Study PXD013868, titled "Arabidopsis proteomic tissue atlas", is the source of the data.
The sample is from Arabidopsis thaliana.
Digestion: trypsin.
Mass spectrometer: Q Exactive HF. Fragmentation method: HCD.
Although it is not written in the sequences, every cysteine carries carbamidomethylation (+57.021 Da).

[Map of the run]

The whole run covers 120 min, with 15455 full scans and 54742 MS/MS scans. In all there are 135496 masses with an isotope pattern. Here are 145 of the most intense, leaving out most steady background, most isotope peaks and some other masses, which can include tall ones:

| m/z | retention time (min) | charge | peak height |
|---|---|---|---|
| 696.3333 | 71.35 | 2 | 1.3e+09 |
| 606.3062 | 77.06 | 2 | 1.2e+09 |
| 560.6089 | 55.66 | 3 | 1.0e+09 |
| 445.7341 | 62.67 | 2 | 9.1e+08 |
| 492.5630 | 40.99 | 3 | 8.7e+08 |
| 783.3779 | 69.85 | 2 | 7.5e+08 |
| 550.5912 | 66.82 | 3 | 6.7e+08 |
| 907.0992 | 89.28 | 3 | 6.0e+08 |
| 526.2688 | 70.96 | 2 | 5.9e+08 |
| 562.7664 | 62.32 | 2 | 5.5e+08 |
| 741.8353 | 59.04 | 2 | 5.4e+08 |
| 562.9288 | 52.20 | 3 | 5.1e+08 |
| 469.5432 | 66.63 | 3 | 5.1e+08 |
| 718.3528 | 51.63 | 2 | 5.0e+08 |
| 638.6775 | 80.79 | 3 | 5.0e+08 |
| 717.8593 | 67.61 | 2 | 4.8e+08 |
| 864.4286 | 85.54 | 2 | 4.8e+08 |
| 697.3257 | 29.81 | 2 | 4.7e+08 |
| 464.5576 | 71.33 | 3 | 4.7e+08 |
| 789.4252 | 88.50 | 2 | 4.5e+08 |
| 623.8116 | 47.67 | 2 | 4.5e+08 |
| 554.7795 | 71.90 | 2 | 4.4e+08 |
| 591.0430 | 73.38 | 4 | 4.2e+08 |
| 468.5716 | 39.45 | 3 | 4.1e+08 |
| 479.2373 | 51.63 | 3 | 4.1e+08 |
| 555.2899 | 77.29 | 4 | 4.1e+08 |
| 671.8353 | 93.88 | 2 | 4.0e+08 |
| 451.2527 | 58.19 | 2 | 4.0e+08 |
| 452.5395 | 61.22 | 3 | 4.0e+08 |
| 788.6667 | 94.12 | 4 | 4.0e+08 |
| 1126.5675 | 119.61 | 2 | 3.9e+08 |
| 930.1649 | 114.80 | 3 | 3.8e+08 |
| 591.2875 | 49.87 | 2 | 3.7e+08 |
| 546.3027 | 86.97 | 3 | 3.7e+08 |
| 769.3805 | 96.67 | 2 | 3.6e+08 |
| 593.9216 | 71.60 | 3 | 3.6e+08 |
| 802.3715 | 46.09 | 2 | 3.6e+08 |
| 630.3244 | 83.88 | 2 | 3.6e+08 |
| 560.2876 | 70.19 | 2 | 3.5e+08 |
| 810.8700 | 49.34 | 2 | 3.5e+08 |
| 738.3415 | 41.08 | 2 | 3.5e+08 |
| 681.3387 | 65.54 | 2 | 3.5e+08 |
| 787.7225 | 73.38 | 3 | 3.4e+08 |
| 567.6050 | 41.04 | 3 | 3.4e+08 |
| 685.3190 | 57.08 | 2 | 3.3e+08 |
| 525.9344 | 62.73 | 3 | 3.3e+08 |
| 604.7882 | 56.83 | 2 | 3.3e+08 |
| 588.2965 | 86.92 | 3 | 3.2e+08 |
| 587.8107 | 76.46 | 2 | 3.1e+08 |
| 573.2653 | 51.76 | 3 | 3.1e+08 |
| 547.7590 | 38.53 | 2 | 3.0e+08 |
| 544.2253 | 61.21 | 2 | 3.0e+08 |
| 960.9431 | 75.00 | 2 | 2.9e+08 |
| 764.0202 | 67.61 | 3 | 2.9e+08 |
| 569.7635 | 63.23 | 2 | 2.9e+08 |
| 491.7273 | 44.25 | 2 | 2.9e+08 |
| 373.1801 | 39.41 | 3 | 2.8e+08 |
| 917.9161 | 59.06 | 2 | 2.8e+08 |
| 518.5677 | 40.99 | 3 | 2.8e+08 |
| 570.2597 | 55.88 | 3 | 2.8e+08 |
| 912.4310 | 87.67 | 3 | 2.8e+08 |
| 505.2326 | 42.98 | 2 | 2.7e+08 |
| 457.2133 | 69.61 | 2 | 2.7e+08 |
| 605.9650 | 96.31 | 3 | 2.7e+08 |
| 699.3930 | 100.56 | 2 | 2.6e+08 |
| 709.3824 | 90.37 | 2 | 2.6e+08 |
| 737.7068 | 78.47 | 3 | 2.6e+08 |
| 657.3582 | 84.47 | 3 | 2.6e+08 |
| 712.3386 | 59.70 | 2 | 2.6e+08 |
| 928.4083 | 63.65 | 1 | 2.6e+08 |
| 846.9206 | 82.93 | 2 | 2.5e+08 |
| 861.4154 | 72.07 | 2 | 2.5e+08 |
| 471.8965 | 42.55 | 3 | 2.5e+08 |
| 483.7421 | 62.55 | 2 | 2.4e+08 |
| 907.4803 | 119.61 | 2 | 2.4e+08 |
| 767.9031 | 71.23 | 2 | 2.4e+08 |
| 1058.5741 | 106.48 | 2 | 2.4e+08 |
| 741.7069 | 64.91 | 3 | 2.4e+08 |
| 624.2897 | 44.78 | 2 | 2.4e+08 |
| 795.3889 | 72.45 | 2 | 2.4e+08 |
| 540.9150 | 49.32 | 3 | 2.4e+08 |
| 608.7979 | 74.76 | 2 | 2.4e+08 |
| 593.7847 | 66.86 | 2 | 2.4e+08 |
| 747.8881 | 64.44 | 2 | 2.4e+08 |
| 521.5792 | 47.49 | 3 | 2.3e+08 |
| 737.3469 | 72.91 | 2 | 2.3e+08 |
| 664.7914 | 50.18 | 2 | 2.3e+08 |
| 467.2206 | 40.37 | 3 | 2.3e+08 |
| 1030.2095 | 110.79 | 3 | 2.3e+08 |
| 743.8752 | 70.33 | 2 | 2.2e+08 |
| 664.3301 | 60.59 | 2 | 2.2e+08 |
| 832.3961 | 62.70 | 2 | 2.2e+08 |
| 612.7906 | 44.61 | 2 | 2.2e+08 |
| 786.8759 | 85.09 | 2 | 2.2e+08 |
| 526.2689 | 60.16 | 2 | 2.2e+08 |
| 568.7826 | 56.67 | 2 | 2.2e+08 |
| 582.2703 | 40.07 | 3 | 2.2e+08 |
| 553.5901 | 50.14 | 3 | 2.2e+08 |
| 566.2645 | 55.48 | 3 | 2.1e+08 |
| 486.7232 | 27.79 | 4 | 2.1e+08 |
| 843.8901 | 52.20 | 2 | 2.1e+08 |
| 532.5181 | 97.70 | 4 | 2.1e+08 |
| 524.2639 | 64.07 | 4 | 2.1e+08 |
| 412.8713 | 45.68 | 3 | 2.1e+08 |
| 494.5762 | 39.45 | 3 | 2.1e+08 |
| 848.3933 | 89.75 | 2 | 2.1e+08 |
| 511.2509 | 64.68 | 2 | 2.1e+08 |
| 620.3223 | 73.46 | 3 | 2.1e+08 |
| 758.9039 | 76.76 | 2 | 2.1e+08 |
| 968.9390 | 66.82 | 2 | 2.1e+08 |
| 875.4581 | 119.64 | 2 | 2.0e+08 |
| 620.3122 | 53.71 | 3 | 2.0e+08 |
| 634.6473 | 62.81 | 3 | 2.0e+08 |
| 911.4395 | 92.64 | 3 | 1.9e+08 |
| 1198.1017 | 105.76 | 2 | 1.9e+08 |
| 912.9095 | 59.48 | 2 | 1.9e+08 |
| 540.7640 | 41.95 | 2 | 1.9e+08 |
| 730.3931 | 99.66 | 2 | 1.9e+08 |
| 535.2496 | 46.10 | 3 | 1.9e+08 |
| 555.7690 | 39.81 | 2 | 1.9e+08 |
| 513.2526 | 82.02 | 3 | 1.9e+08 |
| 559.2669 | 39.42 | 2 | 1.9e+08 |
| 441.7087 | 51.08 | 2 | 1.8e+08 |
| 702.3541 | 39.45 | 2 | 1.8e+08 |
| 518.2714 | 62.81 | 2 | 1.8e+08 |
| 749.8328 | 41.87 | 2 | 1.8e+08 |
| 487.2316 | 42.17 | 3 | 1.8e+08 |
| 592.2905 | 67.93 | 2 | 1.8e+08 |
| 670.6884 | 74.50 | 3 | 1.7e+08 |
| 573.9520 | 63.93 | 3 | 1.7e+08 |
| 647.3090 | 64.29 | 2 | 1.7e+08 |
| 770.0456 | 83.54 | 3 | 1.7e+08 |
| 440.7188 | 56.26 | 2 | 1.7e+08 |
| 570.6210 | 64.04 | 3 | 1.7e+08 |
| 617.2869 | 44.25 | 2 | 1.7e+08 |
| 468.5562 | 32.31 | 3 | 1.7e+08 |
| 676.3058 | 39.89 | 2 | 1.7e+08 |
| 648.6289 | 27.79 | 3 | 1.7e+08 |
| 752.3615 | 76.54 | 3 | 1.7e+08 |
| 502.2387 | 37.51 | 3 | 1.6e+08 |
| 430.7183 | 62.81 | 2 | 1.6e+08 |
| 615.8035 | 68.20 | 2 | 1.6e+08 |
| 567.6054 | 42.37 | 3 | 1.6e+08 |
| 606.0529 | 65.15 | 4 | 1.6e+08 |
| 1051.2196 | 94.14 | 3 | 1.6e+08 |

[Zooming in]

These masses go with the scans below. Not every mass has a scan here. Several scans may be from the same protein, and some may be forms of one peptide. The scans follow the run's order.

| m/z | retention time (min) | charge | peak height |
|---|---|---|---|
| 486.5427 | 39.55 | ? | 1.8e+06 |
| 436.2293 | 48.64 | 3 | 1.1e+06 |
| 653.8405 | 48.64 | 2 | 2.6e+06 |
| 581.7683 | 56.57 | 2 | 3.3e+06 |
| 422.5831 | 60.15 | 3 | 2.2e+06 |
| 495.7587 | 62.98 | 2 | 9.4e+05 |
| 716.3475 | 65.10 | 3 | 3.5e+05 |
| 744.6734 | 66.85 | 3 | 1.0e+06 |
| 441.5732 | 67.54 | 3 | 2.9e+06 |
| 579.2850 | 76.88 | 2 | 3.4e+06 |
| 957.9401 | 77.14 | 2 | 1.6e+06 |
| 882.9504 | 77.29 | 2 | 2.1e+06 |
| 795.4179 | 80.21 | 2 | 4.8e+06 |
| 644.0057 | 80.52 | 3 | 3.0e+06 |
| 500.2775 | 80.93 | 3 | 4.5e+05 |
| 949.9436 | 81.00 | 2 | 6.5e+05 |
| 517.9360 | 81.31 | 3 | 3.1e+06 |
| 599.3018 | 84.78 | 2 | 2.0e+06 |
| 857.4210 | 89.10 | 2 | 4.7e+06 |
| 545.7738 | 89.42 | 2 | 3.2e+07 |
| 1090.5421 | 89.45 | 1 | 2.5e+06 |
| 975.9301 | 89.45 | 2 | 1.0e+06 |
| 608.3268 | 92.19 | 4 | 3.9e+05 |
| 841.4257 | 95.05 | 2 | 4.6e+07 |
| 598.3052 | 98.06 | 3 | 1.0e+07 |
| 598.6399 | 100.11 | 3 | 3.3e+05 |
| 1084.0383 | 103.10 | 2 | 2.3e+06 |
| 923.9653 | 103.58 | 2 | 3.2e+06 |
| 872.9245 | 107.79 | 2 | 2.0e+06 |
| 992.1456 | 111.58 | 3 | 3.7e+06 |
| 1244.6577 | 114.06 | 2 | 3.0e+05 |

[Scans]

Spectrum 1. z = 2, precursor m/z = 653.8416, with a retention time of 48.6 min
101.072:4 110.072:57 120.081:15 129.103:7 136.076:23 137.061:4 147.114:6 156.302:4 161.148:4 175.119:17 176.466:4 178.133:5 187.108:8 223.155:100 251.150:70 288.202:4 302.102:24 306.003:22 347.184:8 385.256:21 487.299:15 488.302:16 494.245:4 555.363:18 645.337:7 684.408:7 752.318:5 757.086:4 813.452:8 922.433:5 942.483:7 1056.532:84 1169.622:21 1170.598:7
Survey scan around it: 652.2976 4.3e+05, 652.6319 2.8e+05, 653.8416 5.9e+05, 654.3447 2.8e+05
Peak labels:
y1 175.12
y2 288.20
y3 385.26
y5 555.36
y6 684.41
y7 813.45
y8 942.48
y9 1056.53
y10 1169.62
b2 251.15
b4 494.25
b6 752.32
b8 922.43
b3-H2O 347.18
a2 223.16
p-NH3^2+ 645.34
immonium H 110.07
Possible peptides: {"HINEEEGIPLR": "99%"}

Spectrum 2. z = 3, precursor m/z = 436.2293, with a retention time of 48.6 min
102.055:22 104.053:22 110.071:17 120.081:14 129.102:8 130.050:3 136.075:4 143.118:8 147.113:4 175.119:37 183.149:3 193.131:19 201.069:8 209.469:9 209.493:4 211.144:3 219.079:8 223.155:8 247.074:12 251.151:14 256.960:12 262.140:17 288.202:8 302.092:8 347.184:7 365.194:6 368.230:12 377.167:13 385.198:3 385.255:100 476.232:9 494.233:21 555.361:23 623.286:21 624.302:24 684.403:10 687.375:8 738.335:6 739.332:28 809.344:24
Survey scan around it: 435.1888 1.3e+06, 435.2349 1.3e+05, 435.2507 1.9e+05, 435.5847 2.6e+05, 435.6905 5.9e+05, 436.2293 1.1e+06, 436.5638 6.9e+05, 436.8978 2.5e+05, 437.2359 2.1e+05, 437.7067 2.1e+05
Same neutral mass as scan 1, in a different charge state and at about the same time. Shared peaks include that scan's b2, b4, y1, y2, y3, y5 and y6.
Peak labels:
y1 175.12
y2 288.20
y3 385.26
y3^2+ 193.13
y5 555.36
y6 684.40
b2 251.15
b3 365.19
b4 494.23
b5 623.29
b7 809.34
y3-NH3 368.23
b3-H2O 347.18
b4-H2O 476.23
a2 223.16
internal IP-CO 183.15
internal IP 211.14
immonium E 102.06
immonium H 110.07
Possible peptides: {"HINEEEGIPLR": "99%"}

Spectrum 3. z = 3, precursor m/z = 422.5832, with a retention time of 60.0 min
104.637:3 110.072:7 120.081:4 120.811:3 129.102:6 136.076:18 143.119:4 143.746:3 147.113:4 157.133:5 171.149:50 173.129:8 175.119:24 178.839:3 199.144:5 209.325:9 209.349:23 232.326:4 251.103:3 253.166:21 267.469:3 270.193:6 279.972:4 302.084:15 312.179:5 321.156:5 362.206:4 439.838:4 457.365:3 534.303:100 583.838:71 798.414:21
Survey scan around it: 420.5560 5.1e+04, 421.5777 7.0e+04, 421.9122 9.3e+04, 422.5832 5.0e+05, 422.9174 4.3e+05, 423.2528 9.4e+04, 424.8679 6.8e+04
Peak labels:
y1 175.12
y6 798.41
y8^2+ 534.30
y9^2+ 583.84
b2 199.14
y2-NH3 321.16
a2 171.15
internal SY 251.10
internal LR 270.19
immonium Y 136.08
Possible peptides: {"VVLRPSYLYR": "90%"}

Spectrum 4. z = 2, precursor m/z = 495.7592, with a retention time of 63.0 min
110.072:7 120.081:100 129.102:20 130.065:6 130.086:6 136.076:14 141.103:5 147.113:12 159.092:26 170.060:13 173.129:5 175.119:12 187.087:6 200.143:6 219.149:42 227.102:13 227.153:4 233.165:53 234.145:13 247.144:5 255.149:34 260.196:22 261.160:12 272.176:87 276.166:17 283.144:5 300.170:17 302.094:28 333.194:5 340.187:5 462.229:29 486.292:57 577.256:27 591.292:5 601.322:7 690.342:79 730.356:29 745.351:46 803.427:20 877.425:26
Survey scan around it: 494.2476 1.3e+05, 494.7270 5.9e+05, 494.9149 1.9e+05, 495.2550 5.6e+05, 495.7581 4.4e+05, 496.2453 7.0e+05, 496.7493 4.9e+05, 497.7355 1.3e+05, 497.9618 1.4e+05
Peak labels:
y1 147.11
y2 260.20
y4 486.29
y5 601.32
y6 730.36
y7 877.43
b2 261.16
y1-H2O 129.10
y1-NH3 130.09
a2 233.17
internal PEL 340.19
immonium F 120.08
Possible peptides: {"LFEDPELK": "98%"}

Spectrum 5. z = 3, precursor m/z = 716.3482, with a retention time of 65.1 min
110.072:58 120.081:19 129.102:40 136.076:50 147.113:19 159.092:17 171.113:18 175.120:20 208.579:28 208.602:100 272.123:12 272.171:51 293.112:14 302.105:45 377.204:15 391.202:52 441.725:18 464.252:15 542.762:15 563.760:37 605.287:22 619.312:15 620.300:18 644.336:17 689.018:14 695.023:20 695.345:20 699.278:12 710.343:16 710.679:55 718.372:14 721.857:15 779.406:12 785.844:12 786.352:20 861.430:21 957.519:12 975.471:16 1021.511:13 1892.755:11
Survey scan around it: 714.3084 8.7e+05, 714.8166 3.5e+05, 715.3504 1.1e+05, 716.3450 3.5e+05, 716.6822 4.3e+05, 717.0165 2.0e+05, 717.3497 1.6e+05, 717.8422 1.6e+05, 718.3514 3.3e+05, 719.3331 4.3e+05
Peak labels:
y1 147.11
y4 464.25
y7 779.41
y9 1021.51
b6 644.34
b7^2+ 391.20
b8^2+ 441.73
b10^2+ 563.76
b11^2+ 620.30
b14^2+ 785.84
y1-H2O 129.10
y9-CH4SO 957.52
p-H2O^3+ 710.34
p-NH3^3+ 710.68
immonium H 110.07
b14^2+ M+1 786.35
Possible peptides: {"SRETGLHTEDLEDSIAM(ox)VK": "99%"}

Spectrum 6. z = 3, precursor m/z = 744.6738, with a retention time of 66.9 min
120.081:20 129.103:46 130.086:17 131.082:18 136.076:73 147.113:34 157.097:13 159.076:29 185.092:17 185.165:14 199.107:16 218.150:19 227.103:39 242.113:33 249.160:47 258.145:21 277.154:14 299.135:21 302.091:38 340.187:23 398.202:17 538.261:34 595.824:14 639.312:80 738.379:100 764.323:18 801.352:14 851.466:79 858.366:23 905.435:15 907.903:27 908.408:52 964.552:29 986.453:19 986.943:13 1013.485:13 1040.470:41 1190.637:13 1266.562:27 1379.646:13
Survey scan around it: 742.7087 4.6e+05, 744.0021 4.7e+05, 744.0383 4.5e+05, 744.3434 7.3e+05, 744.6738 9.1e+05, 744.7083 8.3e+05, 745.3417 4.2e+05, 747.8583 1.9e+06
Peak labels:
y1 147.11
y13^2+ 858.37
y14^2+ 907.90
b2 159.08
y1-H2O 129.10
y1-NH3 130.09
b3-H2O 242.11
b4-H2O 299.14
b5-H2O 398.20
a2 131.08
internal TGV 258.15
immonium Y 136.08
y14^2+ M+1 908.41
Possible peptides: {"GTTGVVDYTCYEDM(ox)KYALK via the M+2 peak": "90%"}

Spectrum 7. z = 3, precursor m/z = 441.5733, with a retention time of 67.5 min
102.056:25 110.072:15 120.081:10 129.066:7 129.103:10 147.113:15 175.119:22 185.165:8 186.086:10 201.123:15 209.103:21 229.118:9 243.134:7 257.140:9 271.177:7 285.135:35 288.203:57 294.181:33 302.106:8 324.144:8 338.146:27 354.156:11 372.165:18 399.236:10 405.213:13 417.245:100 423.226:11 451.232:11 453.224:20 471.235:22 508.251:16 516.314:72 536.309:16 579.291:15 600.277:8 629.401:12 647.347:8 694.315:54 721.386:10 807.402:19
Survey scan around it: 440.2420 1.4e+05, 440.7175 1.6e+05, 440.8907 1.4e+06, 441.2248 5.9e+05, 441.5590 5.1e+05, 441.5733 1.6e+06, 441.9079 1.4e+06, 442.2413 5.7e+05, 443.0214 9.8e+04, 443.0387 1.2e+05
Peak labels:
y1 175.12
y2 288.20
y3 417.25
y4 516.31
y5 629.40
b2 209.10
b3 338.15
b4 451.23
b5 508.25
b6 579.29
b7 694.32
b8 807.40
y2-NH3 271.18
y3-H2O 399.24
internal GA 129.07
internal DL-CO 201.12
internal DL 229.12
internal EL 243.13
immonium E 102.06
immonium H 110.07
Possible peptides: {"AHELGADLVEIR": "99%"}
Further peaks fit a co-eluting peptide: HFSVEGQLEFK [z=3] - y1 147.11, b2 285.14, y2 294.18, b3 372.17, y3 423.23, b4 471.24, y4 536.31, b5 600.28, y6 721.39

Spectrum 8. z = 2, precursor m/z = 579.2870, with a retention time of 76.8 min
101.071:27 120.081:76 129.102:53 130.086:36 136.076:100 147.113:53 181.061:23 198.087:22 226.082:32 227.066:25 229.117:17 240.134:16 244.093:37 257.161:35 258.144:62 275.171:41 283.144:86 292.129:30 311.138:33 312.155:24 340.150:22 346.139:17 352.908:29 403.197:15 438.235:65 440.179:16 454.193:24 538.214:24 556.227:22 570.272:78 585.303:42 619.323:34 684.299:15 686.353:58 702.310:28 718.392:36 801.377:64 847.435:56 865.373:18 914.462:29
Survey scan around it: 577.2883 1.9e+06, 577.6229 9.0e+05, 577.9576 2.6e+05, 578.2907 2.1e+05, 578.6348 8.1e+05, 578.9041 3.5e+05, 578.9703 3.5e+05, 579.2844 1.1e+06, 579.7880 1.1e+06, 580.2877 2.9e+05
Peak labels:
y5 619.32
y6 718.39
y7 847.44
b2 311.14
b3 440.18
a2 283.14
immonium F 120.08
immonium Y 136.08
Possible peptides: {"FYEVMEIAR": "90%"}

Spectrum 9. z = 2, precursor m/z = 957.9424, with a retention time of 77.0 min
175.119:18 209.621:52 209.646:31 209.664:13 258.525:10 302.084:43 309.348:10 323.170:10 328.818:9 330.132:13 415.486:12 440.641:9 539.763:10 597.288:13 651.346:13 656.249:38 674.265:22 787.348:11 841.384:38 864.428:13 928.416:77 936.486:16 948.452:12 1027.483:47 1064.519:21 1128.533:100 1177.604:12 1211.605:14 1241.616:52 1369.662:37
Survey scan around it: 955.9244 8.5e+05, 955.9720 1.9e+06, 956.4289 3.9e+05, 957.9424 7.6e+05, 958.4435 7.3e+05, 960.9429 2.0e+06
Peak labels:
y1 175.12
y7 841.38
y8 928.42
y9 1027.48
y10 1128.53
y11 1241.62
y13 1369.66
b3 330.13
b7 674.27
b8 787.35
b7-H2O 656.25
Possible peptides: {"EAEESGAITVSGSEM(ox)FVR": "90%"}

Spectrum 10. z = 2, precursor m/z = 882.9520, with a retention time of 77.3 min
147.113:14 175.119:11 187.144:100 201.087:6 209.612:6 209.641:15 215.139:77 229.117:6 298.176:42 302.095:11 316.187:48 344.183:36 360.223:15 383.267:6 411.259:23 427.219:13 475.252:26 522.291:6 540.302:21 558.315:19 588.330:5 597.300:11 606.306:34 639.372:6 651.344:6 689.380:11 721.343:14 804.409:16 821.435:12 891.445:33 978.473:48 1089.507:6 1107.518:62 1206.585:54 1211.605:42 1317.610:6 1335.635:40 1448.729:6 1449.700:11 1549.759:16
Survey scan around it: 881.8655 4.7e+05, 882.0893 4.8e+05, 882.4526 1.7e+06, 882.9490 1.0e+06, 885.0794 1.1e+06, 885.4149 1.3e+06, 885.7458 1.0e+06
Peak labels: none
Possible peptides: not identified

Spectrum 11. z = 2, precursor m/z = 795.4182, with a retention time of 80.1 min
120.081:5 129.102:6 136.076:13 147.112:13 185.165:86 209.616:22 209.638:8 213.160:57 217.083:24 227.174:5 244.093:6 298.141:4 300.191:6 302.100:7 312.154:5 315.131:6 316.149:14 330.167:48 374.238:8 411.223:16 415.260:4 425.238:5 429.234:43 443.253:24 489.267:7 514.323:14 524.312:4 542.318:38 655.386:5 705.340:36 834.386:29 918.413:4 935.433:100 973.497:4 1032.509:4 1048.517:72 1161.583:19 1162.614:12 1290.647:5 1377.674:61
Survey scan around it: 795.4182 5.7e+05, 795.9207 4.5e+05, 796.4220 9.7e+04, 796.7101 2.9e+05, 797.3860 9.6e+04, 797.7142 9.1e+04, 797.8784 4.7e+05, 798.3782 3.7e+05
Peak labels:
y1 147.11
y3 374.24
y4 489.27
y6 705.34
y7 834.39
y8 935.43
y9 1048.52
y11 1290.65
y12 1377.67
b2 213.16
b3 300.19
b4 429.23
b5 542.32
y1-H2O 129.10
y8-NH3 918.41
b4-H2O 411.22
b5-H2O 524.31
a2 185.17
a5 514.32
internal SE 217.08
internal LI 227.17
internal VSE-H2O 298.14
internal SEL-H2O 312.15
internal VSE 316.15
internal SEL 330.17
internal SELI 443.25
Possible peptides: {"IVSELITESEDNLK": "99%"}

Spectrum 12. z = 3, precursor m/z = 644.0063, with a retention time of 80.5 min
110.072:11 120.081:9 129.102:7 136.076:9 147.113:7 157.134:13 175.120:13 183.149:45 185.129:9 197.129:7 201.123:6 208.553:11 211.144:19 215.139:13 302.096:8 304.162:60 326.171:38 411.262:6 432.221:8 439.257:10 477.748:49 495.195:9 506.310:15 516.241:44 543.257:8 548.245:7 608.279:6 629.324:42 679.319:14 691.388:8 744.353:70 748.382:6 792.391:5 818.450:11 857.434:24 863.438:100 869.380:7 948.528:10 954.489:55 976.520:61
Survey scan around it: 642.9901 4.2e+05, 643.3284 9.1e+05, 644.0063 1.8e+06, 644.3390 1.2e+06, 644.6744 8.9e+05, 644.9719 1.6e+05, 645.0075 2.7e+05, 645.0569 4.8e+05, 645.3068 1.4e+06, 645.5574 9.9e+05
Peak labels:
y1 175.12
y2 304.16
y4 516.24
y5 629.32
y6 744.35
y7 857.43
y8 954.49
y8^2+ 477.75
b2 185.13
b5 506.31
b8 691.39
b10 863.44
b10^2+ 432.22
b11 976.52
a2 157.13
a11 948.53
internal IP-CO 183.15
internal IP 211.14
internal DIP 326.17
internal DIPI 439.26
immonium H 110.07
Possible peptides: {"AIALHGGAGDIPIDLPDER": "99%"}

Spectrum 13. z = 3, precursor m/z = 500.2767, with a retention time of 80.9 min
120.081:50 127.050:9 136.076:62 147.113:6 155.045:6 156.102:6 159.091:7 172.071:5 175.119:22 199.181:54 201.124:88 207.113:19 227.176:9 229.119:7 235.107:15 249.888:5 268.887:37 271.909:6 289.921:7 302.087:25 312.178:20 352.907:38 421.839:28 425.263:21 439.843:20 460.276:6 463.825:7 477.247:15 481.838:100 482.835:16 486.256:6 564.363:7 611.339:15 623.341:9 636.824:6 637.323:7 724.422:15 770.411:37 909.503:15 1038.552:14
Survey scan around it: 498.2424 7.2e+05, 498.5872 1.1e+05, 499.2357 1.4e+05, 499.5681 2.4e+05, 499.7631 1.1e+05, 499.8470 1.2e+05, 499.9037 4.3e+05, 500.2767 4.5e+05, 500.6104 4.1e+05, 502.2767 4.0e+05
Peak labels:
y1 175.12
y2 312.18
y3 425.26
y4 611.34
y5 724.42
y7 909.50
y8 1038.55
y10^2+ 636.82
b2 227.18
a2 199.18
immonium Y 136.08
immonium W 159.09
y10^2+ M+1 637.32
Possible peptides: {"LLYAEGQLWLHR": "99%"}

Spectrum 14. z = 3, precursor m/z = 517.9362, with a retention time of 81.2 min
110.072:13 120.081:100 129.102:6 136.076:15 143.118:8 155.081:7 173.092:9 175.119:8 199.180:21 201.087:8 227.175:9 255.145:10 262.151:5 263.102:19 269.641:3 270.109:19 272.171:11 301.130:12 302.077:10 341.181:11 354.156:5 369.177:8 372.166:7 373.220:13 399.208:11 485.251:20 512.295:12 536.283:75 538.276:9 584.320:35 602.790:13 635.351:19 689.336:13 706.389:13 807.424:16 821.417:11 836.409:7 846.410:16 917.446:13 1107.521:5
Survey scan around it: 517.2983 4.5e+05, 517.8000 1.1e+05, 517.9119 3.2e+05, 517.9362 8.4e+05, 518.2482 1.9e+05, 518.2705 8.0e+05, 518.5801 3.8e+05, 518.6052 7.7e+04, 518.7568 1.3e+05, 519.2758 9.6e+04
Peak labels:
y1 175.12
y2 272.17
y3 373.22
y4 536.28
y5 635.35
y6 706.39
y7 821.42
b2 301.13
b3 372.17
b4 485.25
b5 584.32
b7 846.41
b8 917.45
y2-NH3 255.15
b3-H2O 354.16
internal FD 263.10
immonium H 110.07
immonium F 120.08
immonium Y 136.08
Possible peptides: {"HYALVFDAVYTPR": "99%"}

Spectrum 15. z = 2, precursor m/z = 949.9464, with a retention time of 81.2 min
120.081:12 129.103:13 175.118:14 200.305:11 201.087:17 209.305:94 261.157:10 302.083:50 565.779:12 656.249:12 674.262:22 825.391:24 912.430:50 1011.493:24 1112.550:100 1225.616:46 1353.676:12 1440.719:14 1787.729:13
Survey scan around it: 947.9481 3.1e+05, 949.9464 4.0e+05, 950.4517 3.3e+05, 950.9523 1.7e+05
Compared with scan 9, the neutral mass is about 15.99 Da lighter. Recurring here: that scan's b7 and y1. Shifted by that mass: scan 9's y7 to 825.39, y8 to 912.43, y9 to 1011.49, y10 to 1112.55, y11 to 1225.62.
Peak labels:
y1 175.12
y7 825.39
y8 912.43
y9 1011.49
y10 1112.55
y11 1225.62
y13 1353.68
y14 1440.72
b2 201.09
b7 674.26
b7-H2O 656.25
immonium F 120.08
Possible peptides: {"EAEESGAITVSGSEMFVR": "99%"}

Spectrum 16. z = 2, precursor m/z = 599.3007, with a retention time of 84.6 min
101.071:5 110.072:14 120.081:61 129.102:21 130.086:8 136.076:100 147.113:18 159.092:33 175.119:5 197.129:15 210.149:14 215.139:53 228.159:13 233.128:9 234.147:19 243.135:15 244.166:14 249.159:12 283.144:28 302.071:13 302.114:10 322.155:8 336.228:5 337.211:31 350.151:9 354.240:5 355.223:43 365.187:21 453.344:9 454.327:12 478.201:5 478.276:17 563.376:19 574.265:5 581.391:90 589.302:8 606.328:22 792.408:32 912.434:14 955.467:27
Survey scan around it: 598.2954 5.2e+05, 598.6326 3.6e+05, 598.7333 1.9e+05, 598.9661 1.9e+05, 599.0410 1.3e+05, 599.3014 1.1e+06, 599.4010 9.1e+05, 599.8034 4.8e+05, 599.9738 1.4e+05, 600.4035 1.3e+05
Peak labels:
y1 147.11
y2 234.15
y3 365.19
y4 478.28
y5 606.33
y6 792.41
y7 955.47
b2 243.14
y1-H2O 129.10
y1-NH3 130.09
y5-NH3 589.30
b4-H2O 574.27
a2 215.14
internal YW-CO 322.16
internal YW 350.15
immonium Q 101.07
immonium Y 136.08
immonium W 159.09
Possible peptides: {"ELYWQIMSK": "99%"}

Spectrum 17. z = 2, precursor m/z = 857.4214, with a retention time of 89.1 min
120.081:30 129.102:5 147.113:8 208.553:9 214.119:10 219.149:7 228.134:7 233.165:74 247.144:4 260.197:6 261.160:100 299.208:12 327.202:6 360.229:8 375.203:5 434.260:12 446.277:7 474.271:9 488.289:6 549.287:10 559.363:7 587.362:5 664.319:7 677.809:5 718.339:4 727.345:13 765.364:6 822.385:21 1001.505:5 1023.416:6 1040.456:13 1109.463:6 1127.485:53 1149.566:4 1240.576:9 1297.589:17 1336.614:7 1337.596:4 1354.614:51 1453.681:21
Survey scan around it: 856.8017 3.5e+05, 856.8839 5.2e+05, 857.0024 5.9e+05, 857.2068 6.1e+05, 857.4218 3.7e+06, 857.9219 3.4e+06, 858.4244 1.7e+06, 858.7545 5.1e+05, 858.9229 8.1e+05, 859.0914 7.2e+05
Peak labels:
y1 147.11
y2 260.20
y4 434.26
y5 549.29
y6 664.32
y7 765.36
y8 822.39
y9 1040.46
y10 1127.49
y11 1240.58
y12 1297.59
y13 1354.61
y13^2+ 677.81
y14 1453.68
y14^2+ 727.35
b2 261.16
b3 360.23
b5 474.27
y1-H2O 129.10
y13-NH3 1337.60
y14-H2O^2+ 718.34
a2 233.17
a5 446.28
internal VGG 214.12
internal FV-CO 219.15
internal GGL 228.13
internal FV 247.14
internal VGGL 327.20
immonium F 120.08
Possible peptides: {"LFVGGLSW(diox)GTDDSSLK": "90%"}

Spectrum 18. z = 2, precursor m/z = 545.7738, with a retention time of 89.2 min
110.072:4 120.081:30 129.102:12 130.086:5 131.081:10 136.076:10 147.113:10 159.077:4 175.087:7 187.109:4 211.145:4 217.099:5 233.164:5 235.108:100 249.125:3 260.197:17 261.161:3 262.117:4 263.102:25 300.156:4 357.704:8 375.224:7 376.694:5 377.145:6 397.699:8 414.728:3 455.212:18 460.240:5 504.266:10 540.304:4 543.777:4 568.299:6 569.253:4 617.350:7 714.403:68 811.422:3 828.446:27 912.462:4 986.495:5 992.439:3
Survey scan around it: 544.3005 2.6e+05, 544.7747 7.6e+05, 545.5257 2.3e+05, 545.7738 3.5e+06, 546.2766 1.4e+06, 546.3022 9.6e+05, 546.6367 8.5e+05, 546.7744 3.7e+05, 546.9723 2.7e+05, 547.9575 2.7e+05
Peak labels:
y1 147.11
y2 260.20
y3 375.22
y4 504.27
y5 617.35
y6 714.40
y6^2+ 357.70
y7 828.45
y7^2+ 414.73
b2 263.10
b3 377.15
y1-H2O 129.10
y1-NH3 130.09
y7-NH3 811.42
a2 235.11
internal PL 211.15
internal FN 262.12
internal PLED 455.21
internal PLEDL 568.30
immonium F 120.08
Possible peptides: {"DFNPLEDLK": "99%"}

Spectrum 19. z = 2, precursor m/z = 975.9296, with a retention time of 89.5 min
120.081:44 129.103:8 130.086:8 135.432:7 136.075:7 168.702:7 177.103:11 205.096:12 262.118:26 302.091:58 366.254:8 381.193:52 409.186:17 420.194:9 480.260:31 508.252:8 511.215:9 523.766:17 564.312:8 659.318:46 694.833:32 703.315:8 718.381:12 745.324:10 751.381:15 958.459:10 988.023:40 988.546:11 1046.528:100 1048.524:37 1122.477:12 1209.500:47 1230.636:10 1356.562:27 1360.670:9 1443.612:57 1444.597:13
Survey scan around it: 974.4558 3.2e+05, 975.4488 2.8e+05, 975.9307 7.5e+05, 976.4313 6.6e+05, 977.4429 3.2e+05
Peak labels:
y7 718.38
y10 1122.48
y11 1209.50
y12 1356.56
y13 1443.61
b2 205.10
b3 262.12
b4 409.19
b5 508.25
y1-H2O 129.10
y1-NH3 130.09
a2 177.10
a4 381.19
a5 480.26
immonium F 120.08
Possible peptides: {"GFGFVSFSCEDSANN(deam)AIK": "45%", "GFGFVSFSCEDSAN(deam)NAIK": "40%"}

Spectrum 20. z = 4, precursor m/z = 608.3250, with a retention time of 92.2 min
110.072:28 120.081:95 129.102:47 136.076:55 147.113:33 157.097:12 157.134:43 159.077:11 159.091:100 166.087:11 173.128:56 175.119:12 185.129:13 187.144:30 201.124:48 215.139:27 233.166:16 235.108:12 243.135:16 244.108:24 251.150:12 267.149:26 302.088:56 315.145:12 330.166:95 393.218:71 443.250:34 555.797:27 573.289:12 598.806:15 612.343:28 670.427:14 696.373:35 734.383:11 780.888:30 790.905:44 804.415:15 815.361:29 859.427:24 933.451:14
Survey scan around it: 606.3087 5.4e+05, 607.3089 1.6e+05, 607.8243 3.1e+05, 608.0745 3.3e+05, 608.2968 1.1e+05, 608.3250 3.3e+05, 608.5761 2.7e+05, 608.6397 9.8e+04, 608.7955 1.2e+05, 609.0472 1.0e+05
Peak labels:
y1 175.12
y6^2+ 393.22
y9^2+ 555.80
y10^2+ 612.34
y15^2+ 790.91
y16^2+ 859.43
y16^3+ 573.29
b2 157.10
a2 129.10
internal GWA 315.15
immonium H 110.07
immonium W 159.09
Possible peptides: {"VGWAIALHGGAGDIPIDLPDERR via the M+2 peak": "90%"}

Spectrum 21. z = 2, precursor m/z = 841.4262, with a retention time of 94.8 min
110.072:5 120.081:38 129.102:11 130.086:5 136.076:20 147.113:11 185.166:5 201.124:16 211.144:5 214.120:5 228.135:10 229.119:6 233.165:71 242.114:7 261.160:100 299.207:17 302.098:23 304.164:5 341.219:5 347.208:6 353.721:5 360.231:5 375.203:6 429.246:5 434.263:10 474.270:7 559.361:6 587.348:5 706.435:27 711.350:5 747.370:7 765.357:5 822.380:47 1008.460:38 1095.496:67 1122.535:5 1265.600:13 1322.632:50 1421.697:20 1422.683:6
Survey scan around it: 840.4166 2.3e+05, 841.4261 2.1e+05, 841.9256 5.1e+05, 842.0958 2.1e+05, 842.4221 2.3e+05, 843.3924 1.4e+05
Compared with scan 17, this peptide measures about 31.99 Da lighter. Recurring here: scan 17's b2, b3, b5, y1, y4, y7 and y8. Moved by the same mass: that scan's y9 to 1008.46, y10 to 1095.50, y12 to 1265.60, y13 to 1322.63, y14 to 1421.70.
Peak labels:
y1 147.11
y4 434.26
y7 765.36
y8 822.38
y9 1008.46
y10 1095.50
y12 1265.60
y13 1322.63
y14 1421.70
y14^2+ 711.35
b2 261.16
b3 360.23
b5 474.27
b6 587.35
y1-H2O 129.10
y1-NH3 130.09
a2 233.17
a6 559.36
internal LS 201.12
internal VGG 214.12
internal GGL 228.14
internal FVG 304.16
immonium F 120.08
Possible peptides: {"LFVGGLSWGTDDSSLK": "99%"}

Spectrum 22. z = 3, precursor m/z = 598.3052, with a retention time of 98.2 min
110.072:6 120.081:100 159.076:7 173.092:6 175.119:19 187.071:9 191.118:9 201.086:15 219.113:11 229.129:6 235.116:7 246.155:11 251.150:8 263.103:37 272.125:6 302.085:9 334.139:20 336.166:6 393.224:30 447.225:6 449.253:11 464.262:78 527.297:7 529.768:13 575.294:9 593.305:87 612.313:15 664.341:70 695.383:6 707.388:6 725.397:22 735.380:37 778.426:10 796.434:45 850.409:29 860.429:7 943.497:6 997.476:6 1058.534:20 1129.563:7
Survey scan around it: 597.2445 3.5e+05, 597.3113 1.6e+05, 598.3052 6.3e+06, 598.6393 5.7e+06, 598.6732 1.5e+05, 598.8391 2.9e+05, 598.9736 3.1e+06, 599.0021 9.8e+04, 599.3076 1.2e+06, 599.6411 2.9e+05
Peak labels:
y1 175.12
y2 246.16
y3 393.22
y4 464.26
y5 593.31
y6 664.34
y7 735.38
y8 850.41
y9 997.48
b3 336.17
b4 449.25
b5 612.31
b6 725.40
b7 796.43
b8 943.50
b9 1058.53
b9^2+ 529.77
b10 1129.56
y2-NH3 229.13
y5-H2O 575.29
b6-H2O 707.39
b7-H2O 778.43
internal DA-CO 159.08
internal AE-CO 173.09
internal DA 187.07
internal AF-CO 191.12
internal AE 201.09
internal AF 219.11
internal HI 251.15
internal FD 263.10
internal AAE 272.13
internal AFD 334.14
internal LAFD 447.23
internal HIYL 527.30
internal PHIYLA 695.38
immonium H 110.07
immonium F 120.08
Possible peptides: {"TPHIYLAFDAAEAFAR": "99%"}

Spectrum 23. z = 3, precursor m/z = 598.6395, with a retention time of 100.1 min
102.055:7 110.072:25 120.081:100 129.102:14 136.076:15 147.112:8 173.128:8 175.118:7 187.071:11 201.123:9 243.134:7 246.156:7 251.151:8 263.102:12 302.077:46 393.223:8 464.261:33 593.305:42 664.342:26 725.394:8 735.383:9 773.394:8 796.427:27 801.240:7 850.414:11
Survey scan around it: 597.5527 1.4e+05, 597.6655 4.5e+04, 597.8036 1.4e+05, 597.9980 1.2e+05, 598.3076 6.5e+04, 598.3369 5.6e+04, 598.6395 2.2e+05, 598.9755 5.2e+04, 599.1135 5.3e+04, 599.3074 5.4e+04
Peak labels:
y1 175.12
y2 246.16
y3 393.22
y4 464.26
y5 593.31
y6 664.34
y7 735.38
y8 850.41
b6 725.39
b7 796.43
internal DA 187.07
internal HI 251.15
internal FD 263.10
immonium E 102.06
immonium H 110.07
immonium F 120.08
immonium Y 136.08
Possible peptides: {"TPHIYLAFDAAEAFAR via the M+1 peak": "99%"}

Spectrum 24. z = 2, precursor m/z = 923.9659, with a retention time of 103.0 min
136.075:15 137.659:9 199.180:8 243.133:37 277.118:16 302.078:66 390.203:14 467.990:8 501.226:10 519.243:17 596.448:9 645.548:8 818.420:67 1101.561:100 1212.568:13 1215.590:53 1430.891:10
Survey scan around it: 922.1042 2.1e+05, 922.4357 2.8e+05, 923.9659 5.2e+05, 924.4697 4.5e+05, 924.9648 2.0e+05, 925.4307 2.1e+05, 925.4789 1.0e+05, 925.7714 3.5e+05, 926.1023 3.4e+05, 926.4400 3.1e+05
Peak labels:
y8 818.42
y10 1101.56
y11 1215.59
b2 243.13
b3 390.20
b4 519.24
b4-H2O 501.23
internal EF 277.12
Possible peptides: {"LEFEINPWPSISESAK": "90%"}

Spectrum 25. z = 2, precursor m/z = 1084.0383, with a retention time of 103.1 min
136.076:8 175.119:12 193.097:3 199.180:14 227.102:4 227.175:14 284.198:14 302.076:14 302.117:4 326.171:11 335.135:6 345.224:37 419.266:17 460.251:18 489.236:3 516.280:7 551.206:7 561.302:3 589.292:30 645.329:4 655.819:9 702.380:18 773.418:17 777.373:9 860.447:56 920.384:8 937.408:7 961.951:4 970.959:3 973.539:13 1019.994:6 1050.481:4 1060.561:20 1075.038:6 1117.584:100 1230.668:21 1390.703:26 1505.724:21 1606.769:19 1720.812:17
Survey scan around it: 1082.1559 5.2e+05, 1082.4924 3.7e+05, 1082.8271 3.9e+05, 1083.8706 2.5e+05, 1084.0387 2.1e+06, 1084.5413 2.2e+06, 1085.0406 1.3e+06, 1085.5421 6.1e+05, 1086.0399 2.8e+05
Peak labels:
y1 175.12
y3 345.22
y4 460.25
y5 589.29
y6 702.38
y7 773.42
y8 860.45
y9 973.54
y10 1060.56
y11 1117.58
y12 1230.67
y13 1390.70
y14 1505.72
y15 1606.77
y16 1720.81
y18^2+ 970.96
b2 227.18
b3 284.20
b5 561.30
b7 777.37
b8 937.41
b9 1050.48
y18-H2O^2+ 961.95
b6-NH3 645.33
b8-NH3 920.38
a2 199.18
p-H2O^2+ 1075.04
internal GYN 335.14
immonium Y 136.08
Possible peptides: {"LLGYNTDCIGSISAIEDGLR": "99%"}

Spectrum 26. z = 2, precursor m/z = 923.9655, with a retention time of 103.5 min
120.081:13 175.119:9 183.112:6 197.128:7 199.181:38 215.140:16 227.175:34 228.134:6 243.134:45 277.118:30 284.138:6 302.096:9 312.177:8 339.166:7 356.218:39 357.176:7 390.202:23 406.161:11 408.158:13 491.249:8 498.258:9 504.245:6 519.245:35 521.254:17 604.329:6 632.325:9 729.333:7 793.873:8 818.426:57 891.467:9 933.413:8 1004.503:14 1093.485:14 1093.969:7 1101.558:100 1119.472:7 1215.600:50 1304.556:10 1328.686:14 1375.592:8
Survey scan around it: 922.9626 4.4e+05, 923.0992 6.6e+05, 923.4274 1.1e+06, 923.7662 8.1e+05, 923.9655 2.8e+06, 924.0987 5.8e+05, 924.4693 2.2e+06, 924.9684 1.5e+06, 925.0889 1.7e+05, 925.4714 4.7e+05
The same precursor as scan 24. Shared peaks include scan 24's b2, b3, b4, y8, y10 and y11.
Peak labels:
y5 521.25
y8 818.43
y9 1004.50
y10 1101.56
y11 1215.60
y12 1328.69
b2 243.13
b3 390.20
b4 519.25
b5 632.33
a2 215.14
a4 491.25
internal IN 228.13
internal EF 277.12
internal PW 284.14
internal EIN-H2O 339.17
internal EIN 357.18
internal EFE 406.16
internal FEIN 504.25
immonium F 120.08
Possible peptides: {"LEFEINPWPSISESAK": "99%"}

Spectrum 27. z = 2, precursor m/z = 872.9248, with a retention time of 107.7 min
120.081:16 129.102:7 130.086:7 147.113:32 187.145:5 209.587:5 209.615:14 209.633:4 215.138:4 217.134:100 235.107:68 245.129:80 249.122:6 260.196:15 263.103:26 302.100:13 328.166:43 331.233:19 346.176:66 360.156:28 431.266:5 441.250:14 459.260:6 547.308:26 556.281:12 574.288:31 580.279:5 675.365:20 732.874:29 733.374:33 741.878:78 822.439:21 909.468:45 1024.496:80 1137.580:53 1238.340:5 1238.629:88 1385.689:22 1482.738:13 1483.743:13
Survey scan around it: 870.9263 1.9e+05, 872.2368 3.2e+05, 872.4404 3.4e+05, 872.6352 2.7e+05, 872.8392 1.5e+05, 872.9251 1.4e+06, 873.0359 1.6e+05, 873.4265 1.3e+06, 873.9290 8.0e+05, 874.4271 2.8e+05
Peak labels:
y1 147.11
y2 260.20
y3 331.23
y5 547.31
y6 675.37
y7 822.44
y8 909.47
y9 1024.50
y10 1137.58
y11 1238.63
y12 1385.69
y13 1482.74
y13^2+ 741.88
b2 263.10
b3 360.16
y1-H2O 129.10
y1-NH3 130.09
y13-H2O^2+ 732.87
y13-NH3^2+ 733.37
a2 235.11
internal TL-CO 187.15
internal TL 215.14
internal FP-CO 217.13
internal FP 245.13
internal FT 249.12
internal PFT-H2O 328.17
internal PFT 346.18
internal PFTL 459.26
internal PFTLD 574.29
immonium F 120.08
y13 M+1 1483.74
Possible peptides: {"DFPFTLDSFQSEAIK": "99%"}

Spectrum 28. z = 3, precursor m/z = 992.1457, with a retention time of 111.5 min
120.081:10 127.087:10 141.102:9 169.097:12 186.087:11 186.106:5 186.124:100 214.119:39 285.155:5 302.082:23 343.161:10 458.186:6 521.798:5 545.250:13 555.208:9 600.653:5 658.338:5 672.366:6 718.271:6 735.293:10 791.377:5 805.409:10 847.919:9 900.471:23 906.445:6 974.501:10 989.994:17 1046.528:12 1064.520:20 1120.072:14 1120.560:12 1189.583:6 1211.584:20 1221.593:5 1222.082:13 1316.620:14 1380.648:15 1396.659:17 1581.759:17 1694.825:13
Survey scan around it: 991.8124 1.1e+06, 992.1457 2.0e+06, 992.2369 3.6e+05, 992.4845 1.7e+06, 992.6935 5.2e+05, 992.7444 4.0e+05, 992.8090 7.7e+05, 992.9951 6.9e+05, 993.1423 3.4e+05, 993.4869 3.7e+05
Peak labels:
y4 545.25
y5 658.34
y6 805.41
y7 906.45
y9 1064.52
y10 1211.58
y12 1396.66
y14 1581.76
y14^2+ 791.38
y15 1694.83
y15^2+ 847.92
y18^2+ 989.99
y19^2+ 1046.53
y20^2+ 1120.07
y24^2+ 1380.65
b2 214.12
b3 343.16
b4 458.19
b6 735.29
b5-NH3 555.21
b6-NH3 718.27
a2 186.12
internal GQ 186.09
internal GQV 285.16
immonium F 120.08
Possible peptides: {"NVEDNYFLGQVLGQGQFGTTFLCTHK via the M+1 peak": "99%"}

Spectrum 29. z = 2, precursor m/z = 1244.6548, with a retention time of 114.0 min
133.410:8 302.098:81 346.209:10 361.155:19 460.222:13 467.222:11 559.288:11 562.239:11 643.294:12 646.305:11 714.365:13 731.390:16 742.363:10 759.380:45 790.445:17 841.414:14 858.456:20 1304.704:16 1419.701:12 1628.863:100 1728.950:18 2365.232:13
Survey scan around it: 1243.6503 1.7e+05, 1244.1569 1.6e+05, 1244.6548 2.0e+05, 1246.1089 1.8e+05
Peak labels:
y3 467.22
y6 790.45
y14 1628.86
b6 759.38
b7 858.46
b5-NH3 643.29
b6-NH3 742.36
b7-NH3 841.41
a6 731.39
internal VM(ox)N 361.16
internal VM(ox)NV 460.22
Possible peptides: {"LWVM(ox)NVVPIDSPDTLPIIYER via the M+2 peak": "45%", "LW(ox)VMNVVPIDSPDTLPIIYER via the M+2 peak": "10%"}

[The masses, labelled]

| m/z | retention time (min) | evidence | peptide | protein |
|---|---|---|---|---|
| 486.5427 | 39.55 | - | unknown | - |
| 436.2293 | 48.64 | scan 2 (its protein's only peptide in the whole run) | HINEEEGIPLR | At1g71900 (rests on one peptide) |
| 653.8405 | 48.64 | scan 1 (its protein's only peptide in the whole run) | HINEEEGIPLR | At1g71900 (rests on one peptide) |
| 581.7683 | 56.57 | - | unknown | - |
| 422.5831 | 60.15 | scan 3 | VVLRPSYLYR | REM19 (or a close relative) |
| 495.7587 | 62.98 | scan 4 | LFEDPELK | REM19 |
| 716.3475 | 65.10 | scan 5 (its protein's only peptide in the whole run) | SRETGLHTEDLEDSIAM(ox)VK | MEF2BNB-like protein (O80964) (rests on one peptide) |
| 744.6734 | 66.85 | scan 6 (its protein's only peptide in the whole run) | GTTGVVDYTCYEDM(ox)KYALK via the M+2 peak | SR34 (rests on one peptide) |
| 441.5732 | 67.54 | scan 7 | AHELGADLVEIR | EMB3004 |
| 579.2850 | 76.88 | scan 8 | FYEVMEIAR | MTR4 |
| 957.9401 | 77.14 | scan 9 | EAEESGAITVSGSEM(ox)FVR | EMB3004 |
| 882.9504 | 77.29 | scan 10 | unknown | - |
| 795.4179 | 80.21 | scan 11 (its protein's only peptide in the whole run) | IVSELITESEDNLK | UBP9 (rests on one peptide) |
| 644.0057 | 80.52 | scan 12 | AIALHGGAGDIPIDLPDER | At5g08100 |
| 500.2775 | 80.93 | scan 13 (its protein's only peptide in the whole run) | LLYAEGQLWLHR | Signal peptidase complex catalytic subunit SEC11 (Q570X6) (rests on one peptide) |
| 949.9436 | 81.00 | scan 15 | EAEESGAITVSGSEMFVR | EMB3004 |
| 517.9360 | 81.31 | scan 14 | HYALVFDAVYTPR | EMB3004 |
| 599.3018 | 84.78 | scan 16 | ELYWQIMSK | EMB3004 |
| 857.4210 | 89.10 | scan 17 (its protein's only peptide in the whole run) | LFVGGLSW(diox)GTDDSSLK | RBG4 (rests on one peptide) |
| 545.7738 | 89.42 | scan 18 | DFNPLEDLK | EMB3004 |
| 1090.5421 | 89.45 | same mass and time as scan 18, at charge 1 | DFNPLEDLK | EMB3004 |
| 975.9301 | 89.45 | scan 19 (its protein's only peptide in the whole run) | GFGFVSFSCEDSANN(deam)AIK (site uncertain) | RBG4 (rests on one peptide) |
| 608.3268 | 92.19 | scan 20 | VGWAIALHGGAGDIPIDLPDERR via the M+2 peak | At5g08100 |
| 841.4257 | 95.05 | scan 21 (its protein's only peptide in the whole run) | LFVGGLSWGTDDSSLK | RBG4 (rests on one peptide) |
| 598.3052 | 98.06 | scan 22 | TPHIYLAFDAAEAFAR | At5g08100 |
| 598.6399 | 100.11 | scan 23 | TPHIYLAFDAAEAFAR via the M+1 peak | At5g08100 |
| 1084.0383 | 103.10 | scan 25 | LLGYNTDCIGSISAIEDGLR | EMB3004 |
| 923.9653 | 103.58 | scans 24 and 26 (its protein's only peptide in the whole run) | LEFEINPWPSISESAK | CPK12 (rests on one peptide) |
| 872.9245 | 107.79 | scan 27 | DFPFTLDSFQSEAIK | MTR4 |
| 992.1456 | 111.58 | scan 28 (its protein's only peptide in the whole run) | NVEDNYFLGQVLGQGQFGTTFLCTHK via the M+1 peak | CPK12 (rests on one peptide) |
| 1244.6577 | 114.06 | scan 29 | LWVM(ox)NVVPIDSPDTLPIIYER via the M+2 peak (only a guess) | At1g29470, if the peptide is right |

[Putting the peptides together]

- Scans 3 and 4: 2 peptides of B3 domain-containing protein REM19 (REM19, Q9XIB5). These scans cover residues 16-23 and 131-140 of its 226 residues. 1 of the peptides could also come from a close relative.
- Scans 7, 9, 14, 15, 16, 18 and 25: 6 peptides of Bifunctional 3-dehydroquinate dehydratase/shikimate dehydrogenase, chloroplastic (EMB3004, Q9SQT8). These scans cover residues 115-126, 132-140, 417-436, 541-553, 560-577 and 594-602 of its 603 residues.
- Scans 8 and 27: 2 peptides of DExH-box ATP-dependent RNA helicase DExH9 (MTR4, Q9XIF2). These scans cover residues 63-77 and 925-933 of its 988 residues.
- Scans 12, 20, 22 and 23: 3 peptides of Isoaspartyl peptidase/L-asparaginase 1 (At5g08100, P50287). These scans cover residues 2-24 and 116-131 of its 315 residues.
- Scans 17, 19 and 21: 2 peptides of Glycine-rich RNA-binding protein 4, mitochondrial (RBG4, Q9LIS2). These scans cover residues 37-52 and 77-94 of its 136 residues.
- Scans 24, 26 and 28: 2 peptides of Calcium-dependent protein kinase 12 (CPK12, Q42396). These scans cover residues 17-42 and 239-254 of its 490 residues.